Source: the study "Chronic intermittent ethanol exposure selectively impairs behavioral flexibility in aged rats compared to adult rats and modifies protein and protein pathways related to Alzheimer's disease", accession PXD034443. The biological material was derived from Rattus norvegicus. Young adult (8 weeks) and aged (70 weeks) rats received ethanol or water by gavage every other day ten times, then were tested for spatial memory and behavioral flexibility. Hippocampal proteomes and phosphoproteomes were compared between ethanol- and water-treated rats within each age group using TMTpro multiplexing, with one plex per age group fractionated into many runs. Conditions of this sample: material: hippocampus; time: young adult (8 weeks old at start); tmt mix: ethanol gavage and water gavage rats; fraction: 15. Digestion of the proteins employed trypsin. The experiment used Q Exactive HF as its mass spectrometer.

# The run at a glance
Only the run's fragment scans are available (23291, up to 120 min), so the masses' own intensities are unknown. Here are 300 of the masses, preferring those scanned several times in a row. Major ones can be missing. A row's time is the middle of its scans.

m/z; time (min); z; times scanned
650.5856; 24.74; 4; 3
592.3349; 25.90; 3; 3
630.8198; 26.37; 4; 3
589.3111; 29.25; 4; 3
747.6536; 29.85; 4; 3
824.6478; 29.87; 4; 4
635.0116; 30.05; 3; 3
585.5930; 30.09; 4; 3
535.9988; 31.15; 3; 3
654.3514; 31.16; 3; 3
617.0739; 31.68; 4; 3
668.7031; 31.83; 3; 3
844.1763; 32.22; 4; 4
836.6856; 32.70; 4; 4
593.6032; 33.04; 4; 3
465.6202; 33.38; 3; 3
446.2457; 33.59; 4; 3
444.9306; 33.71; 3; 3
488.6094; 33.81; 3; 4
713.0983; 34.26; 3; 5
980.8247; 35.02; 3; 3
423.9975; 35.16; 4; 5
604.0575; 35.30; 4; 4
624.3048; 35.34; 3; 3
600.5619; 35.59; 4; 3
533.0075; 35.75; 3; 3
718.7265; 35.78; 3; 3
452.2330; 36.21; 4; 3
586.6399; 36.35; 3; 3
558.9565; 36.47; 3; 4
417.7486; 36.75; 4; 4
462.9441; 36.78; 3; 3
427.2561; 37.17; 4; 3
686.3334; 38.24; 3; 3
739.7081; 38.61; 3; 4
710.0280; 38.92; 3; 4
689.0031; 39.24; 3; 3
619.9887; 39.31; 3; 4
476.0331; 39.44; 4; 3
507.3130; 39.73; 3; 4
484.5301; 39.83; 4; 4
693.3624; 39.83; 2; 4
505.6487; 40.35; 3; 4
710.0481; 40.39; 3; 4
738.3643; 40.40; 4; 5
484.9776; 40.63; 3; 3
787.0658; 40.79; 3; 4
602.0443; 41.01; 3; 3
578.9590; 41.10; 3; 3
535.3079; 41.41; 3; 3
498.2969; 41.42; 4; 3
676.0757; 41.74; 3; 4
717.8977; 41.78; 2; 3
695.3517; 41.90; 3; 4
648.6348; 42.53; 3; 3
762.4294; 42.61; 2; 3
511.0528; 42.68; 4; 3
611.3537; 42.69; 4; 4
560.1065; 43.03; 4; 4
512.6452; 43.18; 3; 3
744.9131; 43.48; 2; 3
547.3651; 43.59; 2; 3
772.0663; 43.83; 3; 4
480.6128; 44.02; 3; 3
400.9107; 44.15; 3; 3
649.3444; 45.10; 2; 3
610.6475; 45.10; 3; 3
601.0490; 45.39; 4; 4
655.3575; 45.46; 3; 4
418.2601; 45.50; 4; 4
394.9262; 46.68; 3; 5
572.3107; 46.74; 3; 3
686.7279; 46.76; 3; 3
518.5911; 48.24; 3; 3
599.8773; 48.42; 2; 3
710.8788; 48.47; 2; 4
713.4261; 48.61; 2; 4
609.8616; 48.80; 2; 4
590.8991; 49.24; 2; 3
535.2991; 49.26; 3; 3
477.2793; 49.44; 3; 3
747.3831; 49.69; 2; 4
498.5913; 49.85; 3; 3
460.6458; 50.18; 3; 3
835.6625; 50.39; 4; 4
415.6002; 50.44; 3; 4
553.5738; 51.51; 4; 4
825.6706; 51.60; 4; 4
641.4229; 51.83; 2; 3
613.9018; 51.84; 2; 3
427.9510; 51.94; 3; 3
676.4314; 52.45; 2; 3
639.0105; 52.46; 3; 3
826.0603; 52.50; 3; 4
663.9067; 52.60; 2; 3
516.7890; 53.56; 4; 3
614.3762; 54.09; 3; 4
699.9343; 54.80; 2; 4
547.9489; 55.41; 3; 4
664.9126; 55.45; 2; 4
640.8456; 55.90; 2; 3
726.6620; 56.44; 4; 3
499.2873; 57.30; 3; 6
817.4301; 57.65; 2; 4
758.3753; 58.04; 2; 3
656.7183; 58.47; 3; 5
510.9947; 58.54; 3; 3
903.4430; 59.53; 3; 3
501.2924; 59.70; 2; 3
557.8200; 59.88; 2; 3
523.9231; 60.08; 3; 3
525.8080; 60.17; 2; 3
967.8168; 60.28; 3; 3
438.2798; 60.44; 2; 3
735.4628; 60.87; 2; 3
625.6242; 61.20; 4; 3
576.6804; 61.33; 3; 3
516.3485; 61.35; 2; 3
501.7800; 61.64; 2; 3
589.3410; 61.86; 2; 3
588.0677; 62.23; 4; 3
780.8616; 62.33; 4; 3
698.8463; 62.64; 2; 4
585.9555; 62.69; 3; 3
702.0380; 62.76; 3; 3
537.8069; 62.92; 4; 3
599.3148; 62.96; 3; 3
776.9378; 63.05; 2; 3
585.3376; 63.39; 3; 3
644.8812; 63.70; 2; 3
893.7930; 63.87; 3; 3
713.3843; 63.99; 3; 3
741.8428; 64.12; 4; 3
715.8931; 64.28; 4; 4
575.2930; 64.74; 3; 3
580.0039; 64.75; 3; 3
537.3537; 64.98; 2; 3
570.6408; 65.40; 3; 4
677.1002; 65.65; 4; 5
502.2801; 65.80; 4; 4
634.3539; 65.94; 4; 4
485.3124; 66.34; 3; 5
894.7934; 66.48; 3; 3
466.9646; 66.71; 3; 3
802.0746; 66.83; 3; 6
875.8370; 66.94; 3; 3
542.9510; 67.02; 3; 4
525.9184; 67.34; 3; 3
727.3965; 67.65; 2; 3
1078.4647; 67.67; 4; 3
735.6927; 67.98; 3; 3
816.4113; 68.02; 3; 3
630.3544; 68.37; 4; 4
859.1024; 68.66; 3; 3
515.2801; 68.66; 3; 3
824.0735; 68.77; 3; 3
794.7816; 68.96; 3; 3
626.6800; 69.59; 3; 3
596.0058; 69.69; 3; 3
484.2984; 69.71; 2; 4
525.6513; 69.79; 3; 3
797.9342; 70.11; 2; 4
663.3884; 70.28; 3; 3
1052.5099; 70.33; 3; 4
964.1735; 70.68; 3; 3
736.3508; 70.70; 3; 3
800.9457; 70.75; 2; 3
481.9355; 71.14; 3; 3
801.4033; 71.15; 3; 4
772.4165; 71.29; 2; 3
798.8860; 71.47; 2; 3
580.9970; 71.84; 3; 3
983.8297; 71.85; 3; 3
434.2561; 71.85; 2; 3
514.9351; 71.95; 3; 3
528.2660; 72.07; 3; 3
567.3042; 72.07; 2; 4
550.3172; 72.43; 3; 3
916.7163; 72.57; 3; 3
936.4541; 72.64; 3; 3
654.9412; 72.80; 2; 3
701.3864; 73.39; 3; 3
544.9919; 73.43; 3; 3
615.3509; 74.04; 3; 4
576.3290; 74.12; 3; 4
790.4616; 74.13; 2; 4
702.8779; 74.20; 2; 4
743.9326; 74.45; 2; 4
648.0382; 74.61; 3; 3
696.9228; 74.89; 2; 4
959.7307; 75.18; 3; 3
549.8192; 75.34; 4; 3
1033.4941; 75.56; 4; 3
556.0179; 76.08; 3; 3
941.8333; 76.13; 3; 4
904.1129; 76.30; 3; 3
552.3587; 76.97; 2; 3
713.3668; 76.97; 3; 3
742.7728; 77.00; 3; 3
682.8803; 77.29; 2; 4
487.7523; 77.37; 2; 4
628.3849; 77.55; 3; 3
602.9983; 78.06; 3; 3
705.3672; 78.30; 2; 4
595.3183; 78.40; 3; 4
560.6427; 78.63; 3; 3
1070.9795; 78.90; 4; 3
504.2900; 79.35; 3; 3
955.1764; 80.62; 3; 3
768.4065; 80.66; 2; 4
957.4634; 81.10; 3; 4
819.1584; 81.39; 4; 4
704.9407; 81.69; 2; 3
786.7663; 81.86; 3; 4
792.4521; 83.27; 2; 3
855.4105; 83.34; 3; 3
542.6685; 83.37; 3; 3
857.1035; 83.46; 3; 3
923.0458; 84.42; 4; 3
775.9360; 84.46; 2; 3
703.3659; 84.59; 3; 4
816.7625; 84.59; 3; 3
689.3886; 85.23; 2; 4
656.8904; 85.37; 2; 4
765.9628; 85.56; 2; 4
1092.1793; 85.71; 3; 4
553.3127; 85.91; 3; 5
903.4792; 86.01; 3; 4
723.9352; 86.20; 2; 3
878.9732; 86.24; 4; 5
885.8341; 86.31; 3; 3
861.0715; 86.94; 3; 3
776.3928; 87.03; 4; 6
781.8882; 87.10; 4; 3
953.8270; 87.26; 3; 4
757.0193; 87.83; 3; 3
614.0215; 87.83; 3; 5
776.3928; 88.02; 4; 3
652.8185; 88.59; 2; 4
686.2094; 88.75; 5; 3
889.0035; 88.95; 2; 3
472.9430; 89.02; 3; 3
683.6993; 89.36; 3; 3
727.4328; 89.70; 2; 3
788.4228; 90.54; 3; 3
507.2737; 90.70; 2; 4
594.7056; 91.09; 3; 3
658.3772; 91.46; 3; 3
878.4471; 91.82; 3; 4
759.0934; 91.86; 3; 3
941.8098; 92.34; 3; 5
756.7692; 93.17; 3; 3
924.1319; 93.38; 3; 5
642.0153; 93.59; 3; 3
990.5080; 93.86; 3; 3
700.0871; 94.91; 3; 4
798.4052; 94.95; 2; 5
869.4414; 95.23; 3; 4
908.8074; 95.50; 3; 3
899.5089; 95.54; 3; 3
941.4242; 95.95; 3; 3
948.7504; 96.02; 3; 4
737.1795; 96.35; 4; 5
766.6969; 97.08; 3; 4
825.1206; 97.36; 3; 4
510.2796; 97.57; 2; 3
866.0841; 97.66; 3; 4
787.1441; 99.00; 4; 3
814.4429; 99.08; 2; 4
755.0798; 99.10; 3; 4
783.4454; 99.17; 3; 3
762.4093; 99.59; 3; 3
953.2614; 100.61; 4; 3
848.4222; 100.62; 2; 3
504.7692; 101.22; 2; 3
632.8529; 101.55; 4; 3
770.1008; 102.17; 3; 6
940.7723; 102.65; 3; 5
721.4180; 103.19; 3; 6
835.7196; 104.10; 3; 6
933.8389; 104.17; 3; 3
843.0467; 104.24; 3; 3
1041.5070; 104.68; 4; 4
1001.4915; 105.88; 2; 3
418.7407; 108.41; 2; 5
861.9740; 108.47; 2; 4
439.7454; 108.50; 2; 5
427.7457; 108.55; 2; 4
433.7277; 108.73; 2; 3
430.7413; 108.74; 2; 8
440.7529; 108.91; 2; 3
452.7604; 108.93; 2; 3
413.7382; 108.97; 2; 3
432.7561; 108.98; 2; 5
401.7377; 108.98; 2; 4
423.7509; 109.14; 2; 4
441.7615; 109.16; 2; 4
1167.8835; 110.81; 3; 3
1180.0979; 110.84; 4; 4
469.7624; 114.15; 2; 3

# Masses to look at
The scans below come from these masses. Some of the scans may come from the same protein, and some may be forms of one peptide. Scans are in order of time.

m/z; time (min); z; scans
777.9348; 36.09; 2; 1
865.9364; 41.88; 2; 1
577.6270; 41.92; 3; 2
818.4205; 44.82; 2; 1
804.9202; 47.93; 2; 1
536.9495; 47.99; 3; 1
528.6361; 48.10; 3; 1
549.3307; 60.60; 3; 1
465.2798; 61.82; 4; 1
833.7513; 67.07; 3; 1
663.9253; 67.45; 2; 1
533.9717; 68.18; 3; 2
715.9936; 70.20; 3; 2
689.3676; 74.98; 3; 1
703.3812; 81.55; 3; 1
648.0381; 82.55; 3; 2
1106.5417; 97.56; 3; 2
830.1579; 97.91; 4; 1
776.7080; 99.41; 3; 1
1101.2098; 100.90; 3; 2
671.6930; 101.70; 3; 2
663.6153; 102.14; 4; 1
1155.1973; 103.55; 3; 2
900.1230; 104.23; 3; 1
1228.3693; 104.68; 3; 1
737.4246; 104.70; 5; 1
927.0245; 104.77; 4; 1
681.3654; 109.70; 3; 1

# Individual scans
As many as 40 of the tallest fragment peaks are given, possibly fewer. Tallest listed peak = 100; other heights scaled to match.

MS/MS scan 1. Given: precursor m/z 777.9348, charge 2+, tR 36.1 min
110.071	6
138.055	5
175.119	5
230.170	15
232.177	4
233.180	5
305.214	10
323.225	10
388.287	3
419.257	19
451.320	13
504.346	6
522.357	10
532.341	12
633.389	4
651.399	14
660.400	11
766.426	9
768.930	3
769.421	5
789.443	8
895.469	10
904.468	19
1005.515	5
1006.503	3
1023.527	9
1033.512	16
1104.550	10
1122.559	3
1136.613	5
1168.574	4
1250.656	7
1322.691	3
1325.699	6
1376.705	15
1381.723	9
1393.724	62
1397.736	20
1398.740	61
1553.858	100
Peaks accounted for: 451.320 y1, 522.357 y2, 651.399 y3, 766.426 y4, 895.469 y5, 1023.527 y6, 1136.613 y7, 419.257 b1, 532.341 b2, 660.400 b3, 789.443 b4, 904.468 b5, 1033.512 b6, 1104.550 b7, 633.389 y3-18, 1005.515 y6-18, 1006.503 y6-17, 504.346 a2, 768.930 parent-18^2+, 769.421 parent-17^2+, 305.214 cleaved tag
ID: [+304.2071]-NIQEDEAK[+304.2071] - very strong, 99%
Source protein: Gamma-aminobutyric acid receptor subunit alpha-2 (Gabra2, P23576)

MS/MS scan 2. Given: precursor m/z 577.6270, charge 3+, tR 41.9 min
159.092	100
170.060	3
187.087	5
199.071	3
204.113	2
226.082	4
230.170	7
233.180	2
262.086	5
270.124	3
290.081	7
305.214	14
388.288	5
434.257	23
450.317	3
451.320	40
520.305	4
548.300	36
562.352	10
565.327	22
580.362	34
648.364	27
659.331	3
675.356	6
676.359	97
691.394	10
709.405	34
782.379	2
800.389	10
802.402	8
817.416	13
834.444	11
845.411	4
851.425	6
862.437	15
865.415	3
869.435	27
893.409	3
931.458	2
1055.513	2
Peaks accounted for: 451.320 y1, 580.362 y2, 709.405 y3, 869.435 y4, 1055.513 y5, 434.257 b1, 548.300 b2, 676.359 b3, 862.437 b4, 562.352 y2-18, 691.394 y3-18, 851.425 y4-18, 659.331 b3-17, 845.411 b4-17, 520.305 a2, 648.364 a3, 834.444 a4, 262.086 internal-C[+57.0215]E-28, 290.081 internal-C[+57.0215]E, 159.092 imm(W), 305.214 cleaved tag
ID: [+304.2071]-ENQWC[+57.0215]EEK[+304.2071] - very strong, 99%
Source protein: S-phase kinase-associated protein 1 (Skp1, Q6PEC4)

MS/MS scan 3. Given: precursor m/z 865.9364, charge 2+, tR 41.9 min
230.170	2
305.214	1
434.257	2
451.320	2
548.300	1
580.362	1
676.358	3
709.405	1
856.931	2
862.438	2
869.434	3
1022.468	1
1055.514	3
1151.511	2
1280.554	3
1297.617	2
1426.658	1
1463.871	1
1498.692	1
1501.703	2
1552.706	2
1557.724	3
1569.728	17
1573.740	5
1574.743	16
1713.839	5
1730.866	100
Same neutral mass as scan 2, in a different charge state and at about the same time. The peaks in common include scan 2's b2, b3, b4, y1, y2, y3, y4 and y5.
Peaks accounted for: 451.320 y1, 580.362 y2, 709.405 y3, 869.434 y4, 1055.514 y5, 1297.617 y7, 434.257 b1, 548.300 b2, 676.358 b3, 862.438 b4, 1022.468 b5, 1151.511 b6, 1280.554 b7, 856.931 parent-18^2+, 1730.866 parent, 305.214 cleaved tag
ID: [+304.2071]-ENQWC[+57.0215]EEK[+304.2071] - very strong, 99%
Source protein: S-phase kinase-associated protein 1 (Skp1, Q6PEC4)

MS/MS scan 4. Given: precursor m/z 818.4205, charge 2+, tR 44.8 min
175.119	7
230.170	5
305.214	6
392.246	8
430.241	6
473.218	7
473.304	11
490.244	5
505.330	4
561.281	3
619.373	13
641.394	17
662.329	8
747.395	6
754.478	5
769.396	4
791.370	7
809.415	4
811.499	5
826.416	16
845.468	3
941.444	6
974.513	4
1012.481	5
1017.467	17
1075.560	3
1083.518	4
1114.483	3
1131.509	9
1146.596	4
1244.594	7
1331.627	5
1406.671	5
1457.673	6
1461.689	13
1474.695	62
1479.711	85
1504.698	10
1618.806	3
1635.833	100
Peaks accounted for: 175.119 y1, 490.244 y4, 561.281 y5, 662.329 y6, 791.370 y7, 1017.467 y9, 1131.509 y10, 1244.594 y11, 392.246 b1, 505.330 b2, 619.373 b3, 845.468 b5, 974.513 b6, 1075.560 b7, 1146.596 b8, 473.218 y4-17, 1114.483 y10-17, 809.415 parent-18^2+, 1635.833 parent, 305.214 cleaved tag
ID: [+304.2071]-SINPEETAPSMR - very strong, 99%
Source protein: Gamma-secretase subunit APH-1 (Aph1bl2, A0A8I6A315)

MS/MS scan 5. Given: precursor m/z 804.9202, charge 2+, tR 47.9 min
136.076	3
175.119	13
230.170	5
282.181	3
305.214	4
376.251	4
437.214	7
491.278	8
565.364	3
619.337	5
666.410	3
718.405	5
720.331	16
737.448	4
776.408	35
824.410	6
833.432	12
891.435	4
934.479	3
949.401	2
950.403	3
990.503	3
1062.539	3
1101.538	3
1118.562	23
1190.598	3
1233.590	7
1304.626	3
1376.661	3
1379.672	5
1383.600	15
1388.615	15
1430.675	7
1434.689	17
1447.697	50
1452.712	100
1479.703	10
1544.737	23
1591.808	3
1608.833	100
Peaks accounted for: 175.119 y1, 776.408 y6, 891.435 y7, 990.503 y8, 1118.562 y9, 1233.590 y10, 376.251 b1, 491.278 b2, 619.337 b3, 718.405 b4, 833.432 b5, 934.479 b6, 1062.539 b7, 1190.598 b8, 437.214 y7-18^2+, 1101.538 y9-17, 1608.833 parent, 305.214 cleaved tag
ID: [+304.2071]-ADQVDTQQLMR - very strong, 99%
Source protein: EH-domain containing 4 (Ehd4, Q8R3Z7)

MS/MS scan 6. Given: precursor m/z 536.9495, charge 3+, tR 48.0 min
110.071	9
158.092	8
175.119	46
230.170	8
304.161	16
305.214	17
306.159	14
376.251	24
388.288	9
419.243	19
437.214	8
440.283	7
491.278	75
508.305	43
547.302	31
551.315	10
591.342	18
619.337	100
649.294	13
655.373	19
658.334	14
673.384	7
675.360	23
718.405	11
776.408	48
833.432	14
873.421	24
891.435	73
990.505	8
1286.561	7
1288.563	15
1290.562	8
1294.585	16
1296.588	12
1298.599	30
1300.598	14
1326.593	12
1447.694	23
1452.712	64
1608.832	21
The same neutral mass as scan 5, in a different charge state and at about the same time. Recurring here: scan 5's b2, b3, b4, b5, y1, y6, y7 and y8.
Peaks accounted for: 175.119 y1, 306.159 y2, 419.243 y3, 547.302 y4, 675.360 y5, 776.408 y6, 891.435 y7, 990.505 y8, 376.251 b1, 491.278 b2, 619.337 b3, 718.405 b4, 833.432 b5, 158.092 y1-17, 658.334 y5-17, 873.421 y7-18, 437.214 y7-18^2+, 591.342 a3, 1608.832 parent, 305.214 cleaved tag
ID: [+304.2071]-ADQVDTQQLMR - very strong, 99%
Source protein: EH-domain containing 4 (Ehd4, Q8R3Z7)

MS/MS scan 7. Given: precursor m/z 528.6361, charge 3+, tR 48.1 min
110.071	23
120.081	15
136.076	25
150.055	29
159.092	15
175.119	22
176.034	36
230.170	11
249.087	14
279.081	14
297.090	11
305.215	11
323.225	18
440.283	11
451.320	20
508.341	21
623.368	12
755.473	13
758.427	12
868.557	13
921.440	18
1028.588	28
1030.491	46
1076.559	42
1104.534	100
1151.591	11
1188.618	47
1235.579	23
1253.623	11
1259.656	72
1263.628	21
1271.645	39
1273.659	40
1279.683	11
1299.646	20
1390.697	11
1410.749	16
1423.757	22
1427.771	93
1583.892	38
Peaks accounted for: 451.320 y1, 508.341 y2, 623.368 y3, 1076.559 b6, 758.427 b4-17, 1583.892 parent, 159.092 imm(W), 305.215 cleaved tag
ID: [+304.2071]-RGWAWDGK[+304.2071] - strong, 90%
Source protein: Gamma-aminobutyric acid receptor subunit alpha-2 (Gabra2, P23576) (or a close relative)

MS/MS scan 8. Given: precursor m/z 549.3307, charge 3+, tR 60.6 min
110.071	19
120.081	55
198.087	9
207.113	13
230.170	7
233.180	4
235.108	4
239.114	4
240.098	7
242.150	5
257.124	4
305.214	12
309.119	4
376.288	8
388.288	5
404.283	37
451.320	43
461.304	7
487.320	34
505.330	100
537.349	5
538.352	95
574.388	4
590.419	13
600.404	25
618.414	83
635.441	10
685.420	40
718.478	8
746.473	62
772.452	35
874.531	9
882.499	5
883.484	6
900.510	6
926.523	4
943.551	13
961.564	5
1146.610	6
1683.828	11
Peaks accounted for: 451.320 y1, 538.352 y2, 685.420 y3, 772.452 y4, 900.510 y5, 404.283 b1, 505.330 b2, 618.414 b3, 746.473 b4, 874.531 b5, 961.564 b6, 882.499 y5-18, 883.484 y5-17, 487.320 b2-18, 600.404 b3-18, 943.551 b6-18, 376.288 a1, 590.419 a3, 718.478 a4, 207.113 internal-SF-28, 235.108 internal-SF, 242.150 internal-LQ, 257.124 internal-QQ, 120.081 imm(F), 305.214 cleaved tag
ID: [+304.2071]-VTLQQSFSK[+304.2071] - very strong, 99%
Source protein: Disco-interacting protein 2 homolog B (Dip2b, A0ABK0M0J6)

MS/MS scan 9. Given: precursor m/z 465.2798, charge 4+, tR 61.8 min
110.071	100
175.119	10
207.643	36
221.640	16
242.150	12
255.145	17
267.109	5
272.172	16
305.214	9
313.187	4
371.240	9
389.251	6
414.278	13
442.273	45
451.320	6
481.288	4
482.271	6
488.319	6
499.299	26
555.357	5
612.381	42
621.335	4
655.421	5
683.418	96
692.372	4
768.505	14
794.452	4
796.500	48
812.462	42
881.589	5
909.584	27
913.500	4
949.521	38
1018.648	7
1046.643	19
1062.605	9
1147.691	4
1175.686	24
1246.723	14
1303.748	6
Peaks accounted for: 175.119 y1, 272.172 y2, 371.240 y3, 499.299 y4, 812.462 y7, 949.521 y8, 1062.605 y9, 1303.748 y12, 442.273 b1, 221.640 b1^2+, 555.357 b2, 612.381 b3, 683.418 b4, 796.500 b5, 909.584 b6, 1046.643 b7, 1175.686 b8, 1246.723 b9, 255.145 y2-17, 481.288 y4-18, 482.271 y4-17, 794.452 y7-18, 414.278 a1, 655.421 a4, 768.505 a5, 881.589 a6, 1018.648 a7, 1147.691 a8, 242.150 internal-IQ, 267.109 internal-HE, 313.187 internal-AIQ, 110.071 imm(H), 305.214 cleaved tag
ID: [+304.2071]-HLGALLHEAIQVPR - very strong, 99%
Source protein: Dystrophin-related protein 2 (Drp2, Q9EPA0)

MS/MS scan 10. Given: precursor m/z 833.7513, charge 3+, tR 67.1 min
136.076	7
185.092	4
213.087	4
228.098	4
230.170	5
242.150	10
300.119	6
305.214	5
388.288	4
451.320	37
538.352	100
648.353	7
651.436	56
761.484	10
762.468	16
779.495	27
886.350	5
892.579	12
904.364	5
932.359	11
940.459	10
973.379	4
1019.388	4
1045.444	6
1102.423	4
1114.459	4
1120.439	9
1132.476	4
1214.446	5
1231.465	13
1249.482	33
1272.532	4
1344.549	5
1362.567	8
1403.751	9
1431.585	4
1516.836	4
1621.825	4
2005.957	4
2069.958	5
Peaks accounted for: 451.320 y1, 538.352 y2, 651.436 y3, 779.495 y4, 892.579 y5, 904.364 b9, 1120.439 b11, 1249.482 b12, 1362.567 b13, 761.484 y4-18, 762.468 y4-17, 213.087 b2-18, 300.119 b3-18, 886.350 b9-18, 973.379 b10-18, 1102.423 b11-18, 1231.465 b12-18, 1344.549 b13-18, 1431.585 b14-18, 185.092 internal-SP, 242.150 internal-LQ, 305.214 cleaved tag
ID: ETSPSSNNSSEELSSALQLSK[+304.2071] - strong, 90%
Source protein: N-terminal EF-hand calcium-binding protein 1 (Necab1, Q9ESB5)

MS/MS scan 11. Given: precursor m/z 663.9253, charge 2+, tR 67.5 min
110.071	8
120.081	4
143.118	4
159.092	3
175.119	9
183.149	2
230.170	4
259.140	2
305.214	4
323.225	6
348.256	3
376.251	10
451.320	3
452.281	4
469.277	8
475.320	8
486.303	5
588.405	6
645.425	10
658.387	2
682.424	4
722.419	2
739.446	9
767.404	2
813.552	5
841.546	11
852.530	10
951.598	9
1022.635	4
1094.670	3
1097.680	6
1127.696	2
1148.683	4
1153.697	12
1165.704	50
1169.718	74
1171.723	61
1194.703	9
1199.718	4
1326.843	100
Peaks accounted for: 175.119 y1, 486.303 y4, 682.424 y6, 739.446 y7, 852.530 y8, 951.598 y9, 376.251 b1, 475.320 b2, 588.405 b3, 645.425 b4, 841.546 b6, 259.140 y2-17, 469.277 y4-17, 722.419 y7-17, 348.256 a1, 813.552 a6, 1326.843 parent, 305.214 cleaved tag
ID: [+304.2071]-AVLGPVPLTR - very strong, 99%
Source protein: LysM and putative peptidoglycan-binding domain-containing protein 1 (Lysmd1, Q5HZA4)

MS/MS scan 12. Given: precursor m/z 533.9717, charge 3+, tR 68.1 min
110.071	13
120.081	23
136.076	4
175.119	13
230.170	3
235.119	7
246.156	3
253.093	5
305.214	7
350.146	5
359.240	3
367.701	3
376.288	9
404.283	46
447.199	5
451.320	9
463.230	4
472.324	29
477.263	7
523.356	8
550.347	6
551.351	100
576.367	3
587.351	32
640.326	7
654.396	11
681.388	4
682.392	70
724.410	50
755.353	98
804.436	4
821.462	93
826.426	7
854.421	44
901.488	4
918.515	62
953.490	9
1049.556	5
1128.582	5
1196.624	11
Peaks accounted for: 175.119 y1, 246.156 y2, 359.240 y3, 472.324 y4, 587.351 y5, 724.410 y6, 821.462 y7, 918.515 y8, 1049.556 y9, 1196.624 y10, 404.283 b1, 551.351 b2, 682.392 b3, 1128.582 b7, 804.436 y7-17, 901.488 y8-17, 376.288 a1, 523.356 a2, 654.396 a3, 235.119 internal-PH, 253.093 internal-HD, 350.146 internal-PHD, 447.199 internal-PPHD, 463.230 internal-PHDL, 110.071 imm(H), 120.081 imm(F), 305.214 cleaved tag
ID: [+304.2071]-VFMPPHDLLAR - very strong, 99%
Source protein: RasGEF domain family, member 1A (Rasgef1a, A0ABK0LHK1)

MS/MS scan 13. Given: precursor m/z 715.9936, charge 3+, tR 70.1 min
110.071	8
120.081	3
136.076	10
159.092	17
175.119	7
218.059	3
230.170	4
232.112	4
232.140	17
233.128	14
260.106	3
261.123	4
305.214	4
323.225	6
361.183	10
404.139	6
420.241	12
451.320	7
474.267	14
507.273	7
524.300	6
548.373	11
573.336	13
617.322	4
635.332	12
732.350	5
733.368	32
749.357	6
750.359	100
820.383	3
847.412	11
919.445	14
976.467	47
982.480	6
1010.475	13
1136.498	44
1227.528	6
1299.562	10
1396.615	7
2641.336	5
Peaks accounted for: 175.119 y1, 232.140 y2, 361.183 y3, 474.267 y4, 573.336 y5, 733.368 y6, 919.445 y7, 976.467 y8, 1136.498 y9, 1299.562 y10, 1396.615 y11, 420.241 b1, 507.273 b2, 635.332 b3, 750.359 b4, 847.412 b5, 1010.475 b6, 1227.528 b8, 617.322 b3-18, 732.350 b4-18, 982.480 a6, 218.059 internal-C[+57.0215]G, 232.112 internal-C[+57.0215]V-28, 233.128 internal-PY-28, 260.106 internal-C[+57.0215]V, 261.123 internal-PY, 404.139 internal-C[+57.0215]GW, 136.076 imm(Y), 159.092 imm(W), 305.214 cleaved tag
ID: [+304.2071]-DSQDPYC[+57.0215]GWC[+57.0215]VIEGR - very strong, 99%
Source protein: Plexin-B2 (Plxnb2, A6K7K6)

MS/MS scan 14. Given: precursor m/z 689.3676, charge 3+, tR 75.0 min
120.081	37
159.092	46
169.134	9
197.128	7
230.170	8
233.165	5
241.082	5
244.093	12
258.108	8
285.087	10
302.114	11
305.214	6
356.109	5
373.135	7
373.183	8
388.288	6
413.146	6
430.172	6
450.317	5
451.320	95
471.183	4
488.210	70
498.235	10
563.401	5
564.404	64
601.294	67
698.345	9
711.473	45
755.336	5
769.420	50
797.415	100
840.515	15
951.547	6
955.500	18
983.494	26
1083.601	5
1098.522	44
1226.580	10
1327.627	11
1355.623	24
Peaks accounted for: 451.320 y1, 564.404 y2, 711.473 y3, 840.515 y4, 1083.601 y6, 955.500 y13^2+, 373.183 b3, 488.210 b4, 601.294 b5, 698.345 b6, 797.415 b7, 983.494 b8, 1098.522 b9, 1226.580 b10, 1355.623 b11, 951.547 y5-17, 471.183 b4-17, 769.420 a7, 1327.627 a11, 169.134 internal-PV-28, 197.128 internal-PV, 244.093 internal-DQ, 258.108 internal-QE, 302.114 internal-WD, 373.135 internal-DQE, 430.172 internal-WDQ, 498.235 internal-PVWD, 755.336 internal-PVWDQE, 120.081 imm(F), 159.092 imm(W), 305.214 cleaved tag
ID: RTDDIPVWDQEFLK[+304.2071] - very strong, 99%
Source protein: S-phase kinase-associated protein 1 (Skp1, Q6PEC4)

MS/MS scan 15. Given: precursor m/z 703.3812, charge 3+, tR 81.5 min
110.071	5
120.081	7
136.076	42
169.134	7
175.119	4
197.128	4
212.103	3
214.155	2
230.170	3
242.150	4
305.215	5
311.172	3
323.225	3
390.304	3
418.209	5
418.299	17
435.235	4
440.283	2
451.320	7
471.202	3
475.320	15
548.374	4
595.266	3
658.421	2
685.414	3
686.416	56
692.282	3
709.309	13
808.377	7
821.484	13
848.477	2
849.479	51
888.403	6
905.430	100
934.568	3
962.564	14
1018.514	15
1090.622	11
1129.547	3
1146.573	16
Peaks accounted for: 175.119 y1, 435.235 y3, 595.266 y4, 709.309 y5, 808.377 y6, 905.430 y7, 1018.514 y8, 1146.573 y9, 418.299 b1, 475.320 b2, 686.416 b4, 849.479 b5, 962.564 b6, 1090.622 b7, 418.209 y3-17, 692.282 y5-17, 888.403 y7-17, 1129.547 y9-17, 390.304 a1, 658.421 a4, 821.484 a5, 934.568 a6, 169.134 internal-PV-28, 197.128 internal-PV, 212.103 internal-PN, 214.155 internal-LQ-28, 242.150 internal-LQ, 311.172 internal-PVN, 471.202 internal-PVNC[+57.0215], 136.076 imm(Y), 305.215 cleaved tag
ID: [+304.2071]-LGPNYLQIPVNC[+57.0215]PYR - very strong, 99%
Source protein: Catalase (Cat, P04762)

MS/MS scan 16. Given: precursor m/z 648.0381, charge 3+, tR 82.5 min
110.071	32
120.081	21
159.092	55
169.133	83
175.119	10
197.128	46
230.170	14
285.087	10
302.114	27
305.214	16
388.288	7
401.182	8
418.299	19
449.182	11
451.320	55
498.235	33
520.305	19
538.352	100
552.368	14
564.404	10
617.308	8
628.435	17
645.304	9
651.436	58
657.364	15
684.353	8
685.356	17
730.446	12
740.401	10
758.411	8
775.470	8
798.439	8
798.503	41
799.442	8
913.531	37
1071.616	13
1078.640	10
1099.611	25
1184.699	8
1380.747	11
Peaks accounted for: 175.119 y1, 730.446 y6, 1071.616 y9, 1184.699 y10, 520.305 b2, 657.364 b3, 758.411 b4, 740.401 b4-18, 110.071 imm(H), 305.214 cleaved tag
ID: [+304.2071]-TNHTLNNLVETLLR - strong, 90%
Source protein: E3 ubiquitin-protein ligase TRIM35 (Trim35, Q5RKG6)

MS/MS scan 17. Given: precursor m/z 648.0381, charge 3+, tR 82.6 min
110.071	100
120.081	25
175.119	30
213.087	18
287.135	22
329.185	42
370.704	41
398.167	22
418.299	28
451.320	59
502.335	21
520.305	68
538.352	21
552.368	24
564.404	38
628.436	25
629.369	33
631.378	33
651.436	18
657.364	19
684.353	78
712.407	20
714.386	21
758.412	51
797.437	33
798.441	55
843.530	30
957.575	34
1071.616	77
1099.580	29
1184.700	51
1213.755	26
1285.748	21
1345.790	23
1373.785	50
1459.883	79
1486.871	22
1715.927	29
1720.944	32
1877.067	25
Same precursor as scan 16 and at about the same time. Recurring here: that scan's b2, b3, b4, y1, y9 and y10.
Peaks accounted for: 175.119 y1, 502.335 y4, 631.378 y5, 843.530 y7, 957.575 y8, 1071.616 y9, 1184.700 y10, 1285.748 y11, 520.305 b2, 657.364 b3, 329.185 b3^2+, 758.412 b4, 1099.580 b7, 370.704 b4-18^2+, 629.369 a3, 110.071 imm(H)
ID: [+304.2071]-TNHTLNNLVETLLR - very strong, 99%
Source protein: E3 ubiquitin-protein ligase TRIM35 (Trim35, Q5RKG6)

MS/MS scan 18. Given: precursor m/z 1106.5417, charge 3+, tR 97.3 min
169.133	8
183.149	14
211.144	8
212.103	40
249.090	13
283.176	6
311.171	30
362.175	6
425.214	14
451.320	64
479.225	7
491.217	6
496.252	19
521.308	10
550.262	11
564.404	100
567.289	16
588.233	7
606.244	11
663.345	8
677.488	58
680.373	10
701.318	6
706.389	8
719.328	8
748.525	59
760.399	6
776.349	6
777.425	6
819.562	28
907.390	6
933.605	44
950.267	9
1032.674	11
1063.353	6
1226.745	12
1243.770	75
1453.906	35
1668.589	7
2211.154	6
Peaks accounted for: 451.320 y1, 564.404 y2, 677.488 y3, 748.525 y4, 819.562 y5, 933.605 y6, 1032.674 y7, 1243.770 y9, 1453.906 y11, 249.090 b2, 362.175 b3, 491.217 b4, 606.244 b5, 719.328 b6, 776.349 b7, 907.390 b8, 1668.589 b15, 1226.745 y9-17, 588.233 b5-18, 701.318 b6-18, 183.149 internal-PL-28, 211.144 internal-PL, 212.103 internal-PN, 311.171 internal-PNV, 425.214 internal-PNVN, 496.252 internal-PNVNA, 521.308 internal-PLPNV, 567.289 internal-PNVNAA
ID: TM[+15.9949]LEDLGMDDEGDDDPVPLPNVNAAILK[+304.2071] - very strong, 99%
Source protein: S-phase kinase-associated protein 1 (Skp1, Q6PEC4)

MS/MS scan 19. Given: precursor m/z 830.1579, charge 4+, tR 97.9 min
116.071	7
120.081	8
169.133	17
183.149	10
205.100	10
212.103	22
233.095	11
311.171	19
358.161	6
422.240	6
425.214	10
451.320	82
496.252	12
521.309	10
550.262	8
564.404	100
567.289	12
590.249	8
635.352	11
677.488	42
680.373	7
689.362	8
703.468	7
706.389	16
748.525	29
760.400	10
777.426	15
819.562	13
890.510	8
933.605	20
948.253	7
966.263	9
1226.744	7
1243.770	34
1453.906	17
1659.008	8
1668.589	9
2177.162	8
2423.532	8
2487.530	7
Same neutral mass as scan 18, at another charge. A modification may sit on another residue here, which would move the fragments between the two sites. Recurring here: that scan's y1, y2, y3, y4, y5, y6, y9 and y11.
Peaks accounted for: 451.320 y1, 564.404 y2, 677.488 y3, 748.525 y4, 819.562 y5, 933.605 y6, 1243.770 y9, 1453.906 y11, 233.095 b2, 590.249 b5, 1668.589 b15, 1226.744 y9-17, 205.100 a2, 212.103 internal-PN, 311.171 internal-PNV, 358.161 internal-LED, 422.240 internal-PLPN, 425.214 internal-PNVN, 496.252 internal-PNVNA, 521.309 internal-PLPNV, 567.289 internal-PNVNAA, 635.352 internal-PLPNVN
ID: TMLEDLGM[+15.9949]DDEGDDDPVPLPNVNAAILK[+304.2071] - strong, 85%
Source protein: S-phase kinase-associated protein 1 (Skp1, Q6PEC4)

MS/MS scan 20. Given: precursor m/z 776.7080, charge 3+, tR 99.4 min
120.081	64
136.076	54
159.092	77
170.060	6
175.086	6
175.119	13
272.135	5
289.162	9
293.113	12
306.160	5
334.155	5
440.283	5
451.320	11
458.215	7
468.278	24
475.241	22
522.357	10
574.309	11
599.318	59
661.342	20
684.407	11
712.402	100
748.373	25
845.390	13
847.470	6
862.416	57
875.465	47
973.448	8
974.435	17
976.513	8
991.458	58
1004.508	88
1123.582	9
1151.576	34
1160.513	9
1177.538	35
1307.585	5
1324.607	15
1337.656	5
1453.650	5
Peaks accounted for: 175.119 y1, 289.162 y2, 475.241 y3, 574.309 y4, 661.342 y5, 748.373 y6, 862.416 y7, 991.458 y8, 1177.538 y9, 1324.607 y10, 1453.650 y11, 468.278 b1, 599.318 b2, 712.402 b3, 875.465 b4, 1004.508 b5, 1151.576 b6, 1337.656 b7, 272.135 y2-17, 458.215 y3-17, 845.390 y7-17, 973.448 y8-18, 974.435 y8-17, 1160.513 y9-17, 1307.585 y10-17, 440.283 a1, 684.407 a3, 847.470 a4, 976.513 a5, 1123.582 a6, 293.113 internal-YE, 306.160 internal-FW-28, 334.155 internal-FW, 120.081 imm(F), 136.076 imm(Y), 159.092 imm(W)
ID: [+304.2071]-YMIYEFWENSSVWNR - very strong, 99%
Source protein: N-terminal EF-hand calcium-binding protein 1 (Necab1, Q9ESB5)

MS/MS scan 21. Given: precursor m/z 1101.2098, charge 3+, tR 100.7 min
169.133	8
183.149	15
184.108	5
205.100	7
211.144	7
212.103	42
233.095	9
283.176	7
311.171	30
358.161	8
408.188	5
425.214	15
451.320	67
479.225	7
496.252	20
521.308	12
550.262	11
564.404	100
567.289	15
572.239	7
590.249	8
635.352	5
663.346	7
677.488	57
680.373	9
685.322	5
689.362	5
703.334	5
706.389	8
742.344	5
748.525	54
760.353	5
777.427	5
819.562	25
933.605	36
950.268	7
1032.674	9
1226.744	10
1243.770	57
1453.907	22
Compared with scan 19, this peptide measures about 15.99 Da lighter. The peaks in common include that scan's y1, y2, y3, y4, y5, y6, y9 and y11.
Peaks accounted for: 451.320 y1, 564.404 y2, 677.488 y3, 748.525 y4, 819.562 y5, 933.605 y6, 1032.674 y7, 1243.770 y9, 1453.907 y11, 233.095 b2, 590.249 b5, 703.334 b6, 760.353 b7, 1226.744 y9-17, 572.239 b5-18, 685.322 b6-18, 742.344 b7-18, 205.100 a2, 183.149 internal-PL-28, 184.108 internal-PN-28, 211.144 internal-PL, 212.103 internal-PN, 311.171 internal-PNV, 358.161 internal-LED, 425.214 internal-PNVN, 496.252 internal-PNVNA, 521.308 internal-PLPNV, 567.289 internal-PNVNAA, 635.352 internal-PLPNVN
ID: TMLEDLGMDDEGDDDPVPLPNVNAAILK[+304.2071] - strong, 90%
Source protein: S-phase kinase-associated protein 1 (Skp1, Q6PEC4)

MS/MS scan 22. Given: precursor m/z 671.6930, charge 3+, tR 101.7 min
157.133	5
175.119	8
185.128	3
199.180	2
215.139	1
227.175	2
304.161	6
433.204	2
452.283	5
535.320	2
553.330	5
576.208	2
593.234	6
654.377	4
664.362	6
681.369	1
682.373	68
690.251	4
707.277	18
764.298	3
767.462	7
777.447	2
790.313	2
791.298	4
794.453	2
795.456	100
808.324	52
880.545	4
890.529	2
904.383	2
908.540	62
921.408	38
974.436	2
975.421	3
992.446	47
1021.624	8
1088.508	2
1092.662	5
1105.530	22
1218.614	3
Peaks accounted for: 175.119 y1, 304.161 y2, 433.204 y3, 593.234 y4, 707.277 y5, 808.324 y6, 921.408 y7, 992.446 y8, 1105.530 y9, 1218.614 y10, 452.283 b1, 553.330 b2, 682.373 b3, 795.456 b4, 908.540 b5, 1021.624 b6, 1092.662 b7, 576.208 y4-17, 690.251 y5-17, 790.313 y6-18, 791.298 y6-17, 904.383 y7-17, 974.436 y8-18, 975.421 y8-17, 1088.508 y9-17, 535.320 b2-18, 664.362 b3-18, 777.447 b4-18, 890.529 b5-18, 654.377 a3, 767.462 a4, 880.545 a5, 157.133 internal-LA-28, 185.128 internal-LA, 199.180 internal-LL-28, 215.139 internal-IT, 227.175 internal-LL
ID: [+304.2071]-FTELLLAITNC[+57.0215]EER - very strong, 99%
Source protein: Ubiquitin carboxyl-terminal hydrolase CYLD (Cyld, Q66H62)

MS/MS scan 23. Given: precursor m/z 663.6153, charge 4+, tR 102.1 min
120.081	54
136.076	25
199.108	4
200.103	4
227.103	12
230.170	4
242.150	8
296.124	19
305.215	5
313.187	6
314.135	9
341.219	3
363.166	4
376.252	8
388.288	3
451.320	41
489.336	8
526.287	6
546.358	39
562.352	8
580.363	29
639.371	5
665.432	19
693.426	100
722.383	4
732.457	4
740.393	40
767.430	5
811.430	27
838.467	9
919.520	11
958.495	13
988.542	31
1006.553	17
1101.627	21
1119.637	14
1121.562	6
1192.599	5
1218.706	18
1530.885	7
Peaks accounted for: 451.320 y1, 580.363 y2, 740.393 y3, 811.430 y4, 958.495 y5, 1121.562 y6, 1192.599 y7, 376.252 b1, 489.336 b2, 546.358 b3, 693.426 b4, 919.520 b6, 1006.553 b7, 1119.637 b8, 1218.706 b9, 1530.885 b12, 562.352 y2-18, 722.383 y3-18, 988.542 b7-18, 1101.627 b8-18, 665.432 a4, 199.108 internal-PE-28, 200.103 internal-QA, 227.103 internal-PE, 242.150 internal-IQ, 296.124 internal-PES-18, 313.187 internal-IQA, 314.135 internal-PES, 341.219 internal-VIQ, 363.166 internal-QAY, 526.287 internal-PESLV, 639.371 internal-PESLVI, 120.081 imm(F), 136.076 imm(Y), 305.215 cleaved tag
ID: [+304.2071]-ALGFPESLVIQAYFAC[+57.0215]EK[+304.2071] - very strong, 99%
Source protein: UV excision repair protein RAD23 (Rad23a, A6IY71)

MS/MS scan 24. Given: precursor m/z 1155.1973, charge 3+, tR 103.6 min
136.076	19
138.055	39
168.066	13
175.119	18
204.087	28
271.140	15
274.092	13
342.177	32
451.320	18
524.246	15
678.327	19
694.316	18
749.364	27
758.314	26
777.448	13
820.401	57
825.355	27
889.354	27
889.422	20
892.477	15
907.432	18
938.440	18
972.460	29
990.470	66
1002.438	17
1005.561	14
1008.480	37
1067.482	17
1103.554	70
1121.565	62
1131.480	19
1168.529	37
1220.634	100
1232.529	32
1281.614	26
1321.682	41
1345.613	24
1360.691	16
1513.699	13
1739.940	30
Peaks accounted for: 175.119 y1, 524.246 y4, 758.314 y6, 889.354 y7, 1002.438 y8, 1131.480 y9, 1232.529 y10, 1345.613 y11, 678.327 b3, 749.364 b4, 820.401 b5, 907.432 b6, 1008.480 b7, 1121.565 b8, 1220.634 b9, 1321.682 b10, 694.316 y6-64, 825.355 y7-64, 938.440 y8-64, 1067.482 y9-64, 1168.529 y10-64, 1281.614 y11-64, 1513.699 y13-64, 889.422 b6-18, 990.470 b7-18, 1103.554 b8-18, 1360.691 b11-18, 136.076 imm(Y)
ID: [+304.2071]-EEDAASTLVTGSEYETMLTEIMSM[+15.9949]GYER - strong, 95%
Source protein: UV excision repair protein RAD23 (Rad23a, A6IY71)

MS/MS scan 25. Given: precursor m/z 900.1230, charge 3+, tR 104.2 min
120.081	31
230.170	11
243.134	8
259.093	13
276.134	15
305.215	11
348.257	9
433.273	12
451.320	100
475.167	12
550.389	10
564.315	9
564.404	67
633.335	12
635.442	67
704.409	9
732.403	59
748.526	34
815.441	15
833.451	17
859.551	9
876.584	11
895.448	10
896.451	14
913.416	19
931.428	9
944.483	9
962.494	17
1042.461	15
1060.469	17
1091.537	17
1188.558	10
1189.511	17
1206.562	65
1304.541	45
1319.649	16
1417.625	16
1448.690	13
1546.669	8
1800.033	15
Peaks accounted for: 451.320 y1, 564.404 y2, 635.442 y3, 748.526 y4, 876.584 y5, 433.273 b1, 564.315 b2, 931.428 b5, 1060.469 b6, 1189.511 b7, 1304.541 b8, 1417.625 b9, 1546.669 b10, 859.551 y5-17, 633.335 b3-98, 732.403 b4-98, 833.451 b5-98, 913.416 b5-18, 962.494 b6-98, 1042.461 b6-18, 1091.537 b7-98, 1206.562 b8-98, 1319.649 b9-98, 1448.690 b10-98, 243.134 internal-LE, 259.093 internal-EE, 276.134 internal-FQ, 475.167 internal-TEED, 120.081 imm(F), 305.215 cleaved tag
ID: [+304.2071]-QMS[+79.9663]VTEEDLEEFQLALK[+304.2071] - very strong, 99%
Source protein: N-terminal EF-hand calcium-binding protein 1 (Necab1, Q9ESB5)

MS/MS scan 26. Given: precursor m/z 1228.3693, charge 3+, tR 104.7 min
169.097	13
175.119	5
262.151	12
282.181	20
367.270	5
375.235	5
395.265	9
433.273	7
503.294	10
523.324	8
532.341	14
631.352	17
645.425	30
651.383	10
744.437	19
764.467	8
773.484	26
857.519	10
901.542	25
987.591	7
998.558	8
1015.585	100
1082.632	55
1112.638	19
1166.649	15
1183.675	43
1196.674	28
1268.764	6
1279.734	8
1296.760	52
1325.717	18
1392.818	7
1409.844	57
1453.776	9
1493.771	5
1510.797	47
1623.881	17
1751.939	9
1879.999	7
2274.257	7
Peaks accounted for: 175.119 y1, 262.151 y2, 375.235 y3, 503.294 y4, 631.352 y5, 744.437 y6, 857.519 y7, 1082.632 y9, 1196.674 y10, 1325.717 y11, 1453.776 y12, 1510.797 y13, 1623.881 y14, 1751.939 y15, 1879.999 y16, 2274.257 y20, 433.273 b1, 532.341 b2, 645.425 b3, 773.484 b4, 901.542 b5, 1015.585 b6, 1112.638 b7, 1183.675 b8, 1296.760 b9, 1409.844 b10, 1493.771 y13-17, 998.558 b6-17, 1166.649 b8-17, 1279.734 b9-17, 1392.818 b10-17, 987.591 a6, 1268.764 a9, 169.097 internal-PA, 282.181 internal-PAL, 395.265 internal-PALL, 523.324 internal-PALLQ, 651.383 internal-PALLQQ
ID: [+304.2071]-QVIQQNPALLPALLQQLGQENPQLLQQISR - very strong, 99%
Source protein: UV excision repair protein RAD23 (Rad23a, A6IY71)

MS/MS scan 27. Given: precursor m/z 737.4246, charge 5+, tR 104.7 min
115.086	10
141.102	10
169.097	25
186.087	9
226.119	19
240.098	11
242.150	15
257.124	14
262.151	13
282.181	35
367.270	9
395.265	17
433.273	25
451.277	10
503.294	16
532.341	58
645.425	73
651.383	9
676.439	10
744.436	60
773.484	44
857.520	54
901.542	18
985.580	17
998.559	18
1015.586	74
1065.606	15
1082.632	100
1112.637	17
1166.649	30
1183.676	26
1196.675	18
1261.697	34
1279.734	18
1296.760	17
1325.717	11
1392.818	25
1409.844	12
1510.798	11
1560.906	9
Same neutral mass as scan 26, at another charge and at about the same time. Recurring here: scan 26's y2, y4, y6, y7, y9, y10, y11 and y13.
Peaks accounted for: 262.151 y2, 503.294 y4, 744.436 y6, 857.520 y7, 985.580 y8, 1082.632 y9, 1196.675 y10, 1325.717 y11, 1510.798 y13, 433.273 b1, 532.341 b2, 645.425 b3, 773.484 b4, 901.542 b5, 1015.586 b6, 1112.637 b7, 1183.676 b8, 1296.760 b9, 1409.844 b10, 1065.606 y9-17, 998.559 b6-17, 1166.649 b8-17, 1279.734 b9-17, 1392.818 b10-17, 1560.906 b12-17, 141.102 internal-PA-28, 169.097 internal-PA, 186.087 internal-GQ, 226.119 internal-PQ, 242.150 internal-IQ, 257.124 internal-QQ, 282.181 internal-PAL, 395.265 internal-PALL, 651.383 internal-PALLQQ
ID: [+304.2071]-QVIQQNPALLPALLQQLGQENPQLLQQISR - very strong, 99%
Source protein: UV excision repair protein RAD23 (Rad23a, A6IY71)

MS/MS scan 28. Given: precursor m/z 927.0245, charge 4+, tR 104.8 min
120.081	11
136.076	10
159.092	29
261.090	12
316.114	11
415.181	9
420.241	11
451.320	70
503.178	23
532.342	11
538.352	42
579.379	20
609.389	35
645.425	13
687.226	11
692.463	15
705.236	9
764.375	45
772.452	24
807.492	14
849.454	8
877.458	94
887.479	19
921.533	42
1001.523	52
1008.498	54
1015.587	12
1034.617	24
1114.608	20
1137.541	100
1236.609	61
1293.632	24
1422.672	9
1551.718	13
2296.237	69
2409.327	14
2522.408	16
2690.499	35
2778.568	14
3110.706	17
Peaks accounted for: 2296.237 y20, 2409.327 y21, 2522.408 y22, 2690.499 y24, 532.342 b2, 645.425 b3, 1015.587 b6
ID: [+304.2071]-QVIQQNPALLPALLQQLGQENPQLLQQISR + a sodium ion in place of a proton (+21.982 Da) (site open) - weak, 40%
Source protein: UV excision repair protein RAD23 (Rad23a, A6IY71), if the peptide is right

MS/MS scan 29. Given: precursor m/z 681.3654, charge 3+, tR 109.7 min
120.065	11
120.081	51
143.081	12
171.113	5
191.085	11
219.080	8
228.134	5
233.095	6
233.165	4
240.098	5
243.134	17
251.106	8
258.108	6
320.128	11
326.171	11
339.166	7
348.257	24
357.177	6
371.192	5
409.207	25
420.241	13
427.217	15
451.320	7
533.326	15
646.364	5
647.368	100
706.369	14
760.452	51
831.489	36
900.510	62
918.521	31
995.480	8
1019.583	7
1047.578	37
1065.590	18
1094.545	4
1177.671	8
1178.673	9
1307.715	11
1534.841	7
Peaks accounted for: 120.065 y1, 251.106 y2, 420.241 b1, 533.326 b2, 647.368 b3, 760.452 b4, 831.489 b5, 918.521 b6, 1065.590 b7, 1178.673 b8, 1307.715 b9, 1534.841 b11, 233.095 y2-18, 320.128 y3-18, 900.510 b6-18, 1047.578 b7-18, 171.113 internal-VA, 191.085 internal-SM-28, 219.080 internal-SM, 228.134 internal-IN, 240.098 internal-EQ-18, 243.134 internal-IE, 258.108 internal-EQ, 339.166 internal-EQV-18, 357.177 internal-EQV, 371.192 internal-IEQ, 120.081 imm(F)
ID: [+304.2071]-DINLASFIEQVAVSMT - very strong, 99%
Source protein: Pterin-4-alpha-carbinolamine dehydratase (Pcbd1, P61459)

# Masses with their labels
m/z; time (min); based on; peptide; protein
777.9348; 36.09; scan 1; [+304.2071]-NIQEDEAK[+304.2071]; Gabra2
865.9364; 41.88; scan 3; [+304.2071]-ENQWC[+57.0215]EEK[+304.2071]; Skp1
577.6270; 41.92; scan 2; [+304.2071]-ENQWC[+57.0215]EEK[+304.2071]; Skp1
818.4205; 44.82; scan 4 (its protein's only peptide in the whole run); [+304.2071]-SINPEETAPSMR; Aph1bl2 (rests on one peptide)
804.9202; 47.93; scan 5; [+304.2071]-ADQVDTQQLMR; Ehd4
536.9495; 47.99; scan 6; [+304.2071]-ADQVDTQQLMR; Ehd4
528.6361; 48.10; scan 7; [+304.2071]-RGWAWDGK[+304.2071]; Gabra2 (or a close relative)
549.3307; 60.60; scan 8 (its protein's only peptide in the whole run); [+304.2071]-VTLQQSFSK[+304.2071]; Dip2b (rests on one peptide)
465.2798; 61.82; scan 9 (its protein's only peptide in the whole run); [+304.2071]-HLGALLHEAIQVPR; Drp2 (rests on one peptide)
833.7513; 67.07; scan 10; ETSPSSNNSSEELSSALQLSK[+304.2071]; Necab1
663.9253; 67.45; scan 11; [+304.2071]-AVLGPVPLTR; Lysmd1
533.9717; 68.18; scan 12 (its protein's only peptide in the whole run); [+304.2071]-VFMPPHDLLAR; Rasgef1a (rests on one peptide)
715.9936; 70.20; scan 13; [+304.2071]-DSQDPYC[+57.0215]GWC[+57.0215]VIEGR; Plxnb2
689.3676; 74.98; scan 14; RTDDIPVWDQEFLK[+304.2071]; Skp1
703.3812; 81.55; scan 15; [+304.2071]-LGPNYLQIPVNC[+57.0215]PYR; Cat
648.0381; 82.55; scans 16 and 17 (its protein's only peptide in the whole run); [+304.2071]-TNHTLNNLVETLLR; Trim35 (rests on one peptide)
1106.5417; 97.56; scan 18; TM[+15.9949]LEDLGMDDEGDDDPVPLPNVNAAILK[+304.2071]; Skp1
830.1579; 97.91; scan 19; TMLEDLGM[+15.9949]DDEGDDDPVPLPNVNAAILK[+304.2071]; Skp1
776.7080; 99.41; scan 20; [+304.2071]-YMIYEFWENSSVWNR; Necab1
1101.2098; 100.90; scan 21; TMLEDLGMDDEGDDDPVPLPNVNAAILK[+304.2071]; Skp1
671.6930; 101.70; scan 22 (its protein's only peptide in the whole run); [+304.2071]-FTELLLAITNC[+57.0215]EER; Cyld (rests on one peptide)
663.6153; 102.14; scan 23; [+304.2071]-ALGFPESLVIQAYFAC[+57.0215]EK[+304.2071]; Rad23a
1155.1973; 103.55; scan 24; [+304.2071]-EEDAASTLVTGSEYETMLTEIMSM[+15.9949]GYER; Rad23a
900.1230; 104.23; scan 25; [+304.2071]-QMS[+79.9663]VTEEDLEEFQLALK[+304.2071]; Necab1
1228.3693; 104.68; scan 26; [+304.2071]-QVIQQNPALLPALLQQLGQENPQLLQQISR; Rad23a
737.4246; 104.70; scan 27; [+304.2071]-QVIQQNPALLPALLQQLGQENPQLLQQISR; Rad23a
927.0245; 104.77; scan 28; [+304.2071]-QVIQQNPALLPALLQQLGQENPQLLQQISR and a sodium ion in place of a proton (+21.982 Da), position not fixed by the fragments (only a guess); Rad23a, if the peptide is right
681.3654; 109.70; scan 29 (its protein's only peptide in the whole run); [+304.2071]-DINLASFIEQVAVSMT; Pcbd1 (rests on one peptide)

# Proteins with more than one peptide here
- Scans 1 and 7: 2 peptides of Gamma-aminobutyric acid receptor subunit alpha-2 (Gabra2, P23576). These scans cover residues 29-36 and 340-347 of its 451 residues. 1 of the peptides could also come from a close relative.
- Scans 2, 3, 14, 18, 19 and 21: 3 peptides of S-phase kinase-associated protein 1 (Skp1, Q6PEC4). These scans cover residues 29-56, 81-94 and 156-163 of its 163 residues.
- Scans 10, 20 and 25: 3 peptides of N-terminal EF-hand calcium-binding protein 1 (Necab1, Q9ESB5). These scans cover residues 6-26, 257-273 and 299-313 of its 352 residues.
- Scans 23, 24, 26 and 27: 3 peptides of UV excision repair protein RAD23 (Rad23a, A6IY71). These scans cover residues 150-177, 246-275 and 329-346 of its 363 residues. Scan 28 may belong here too.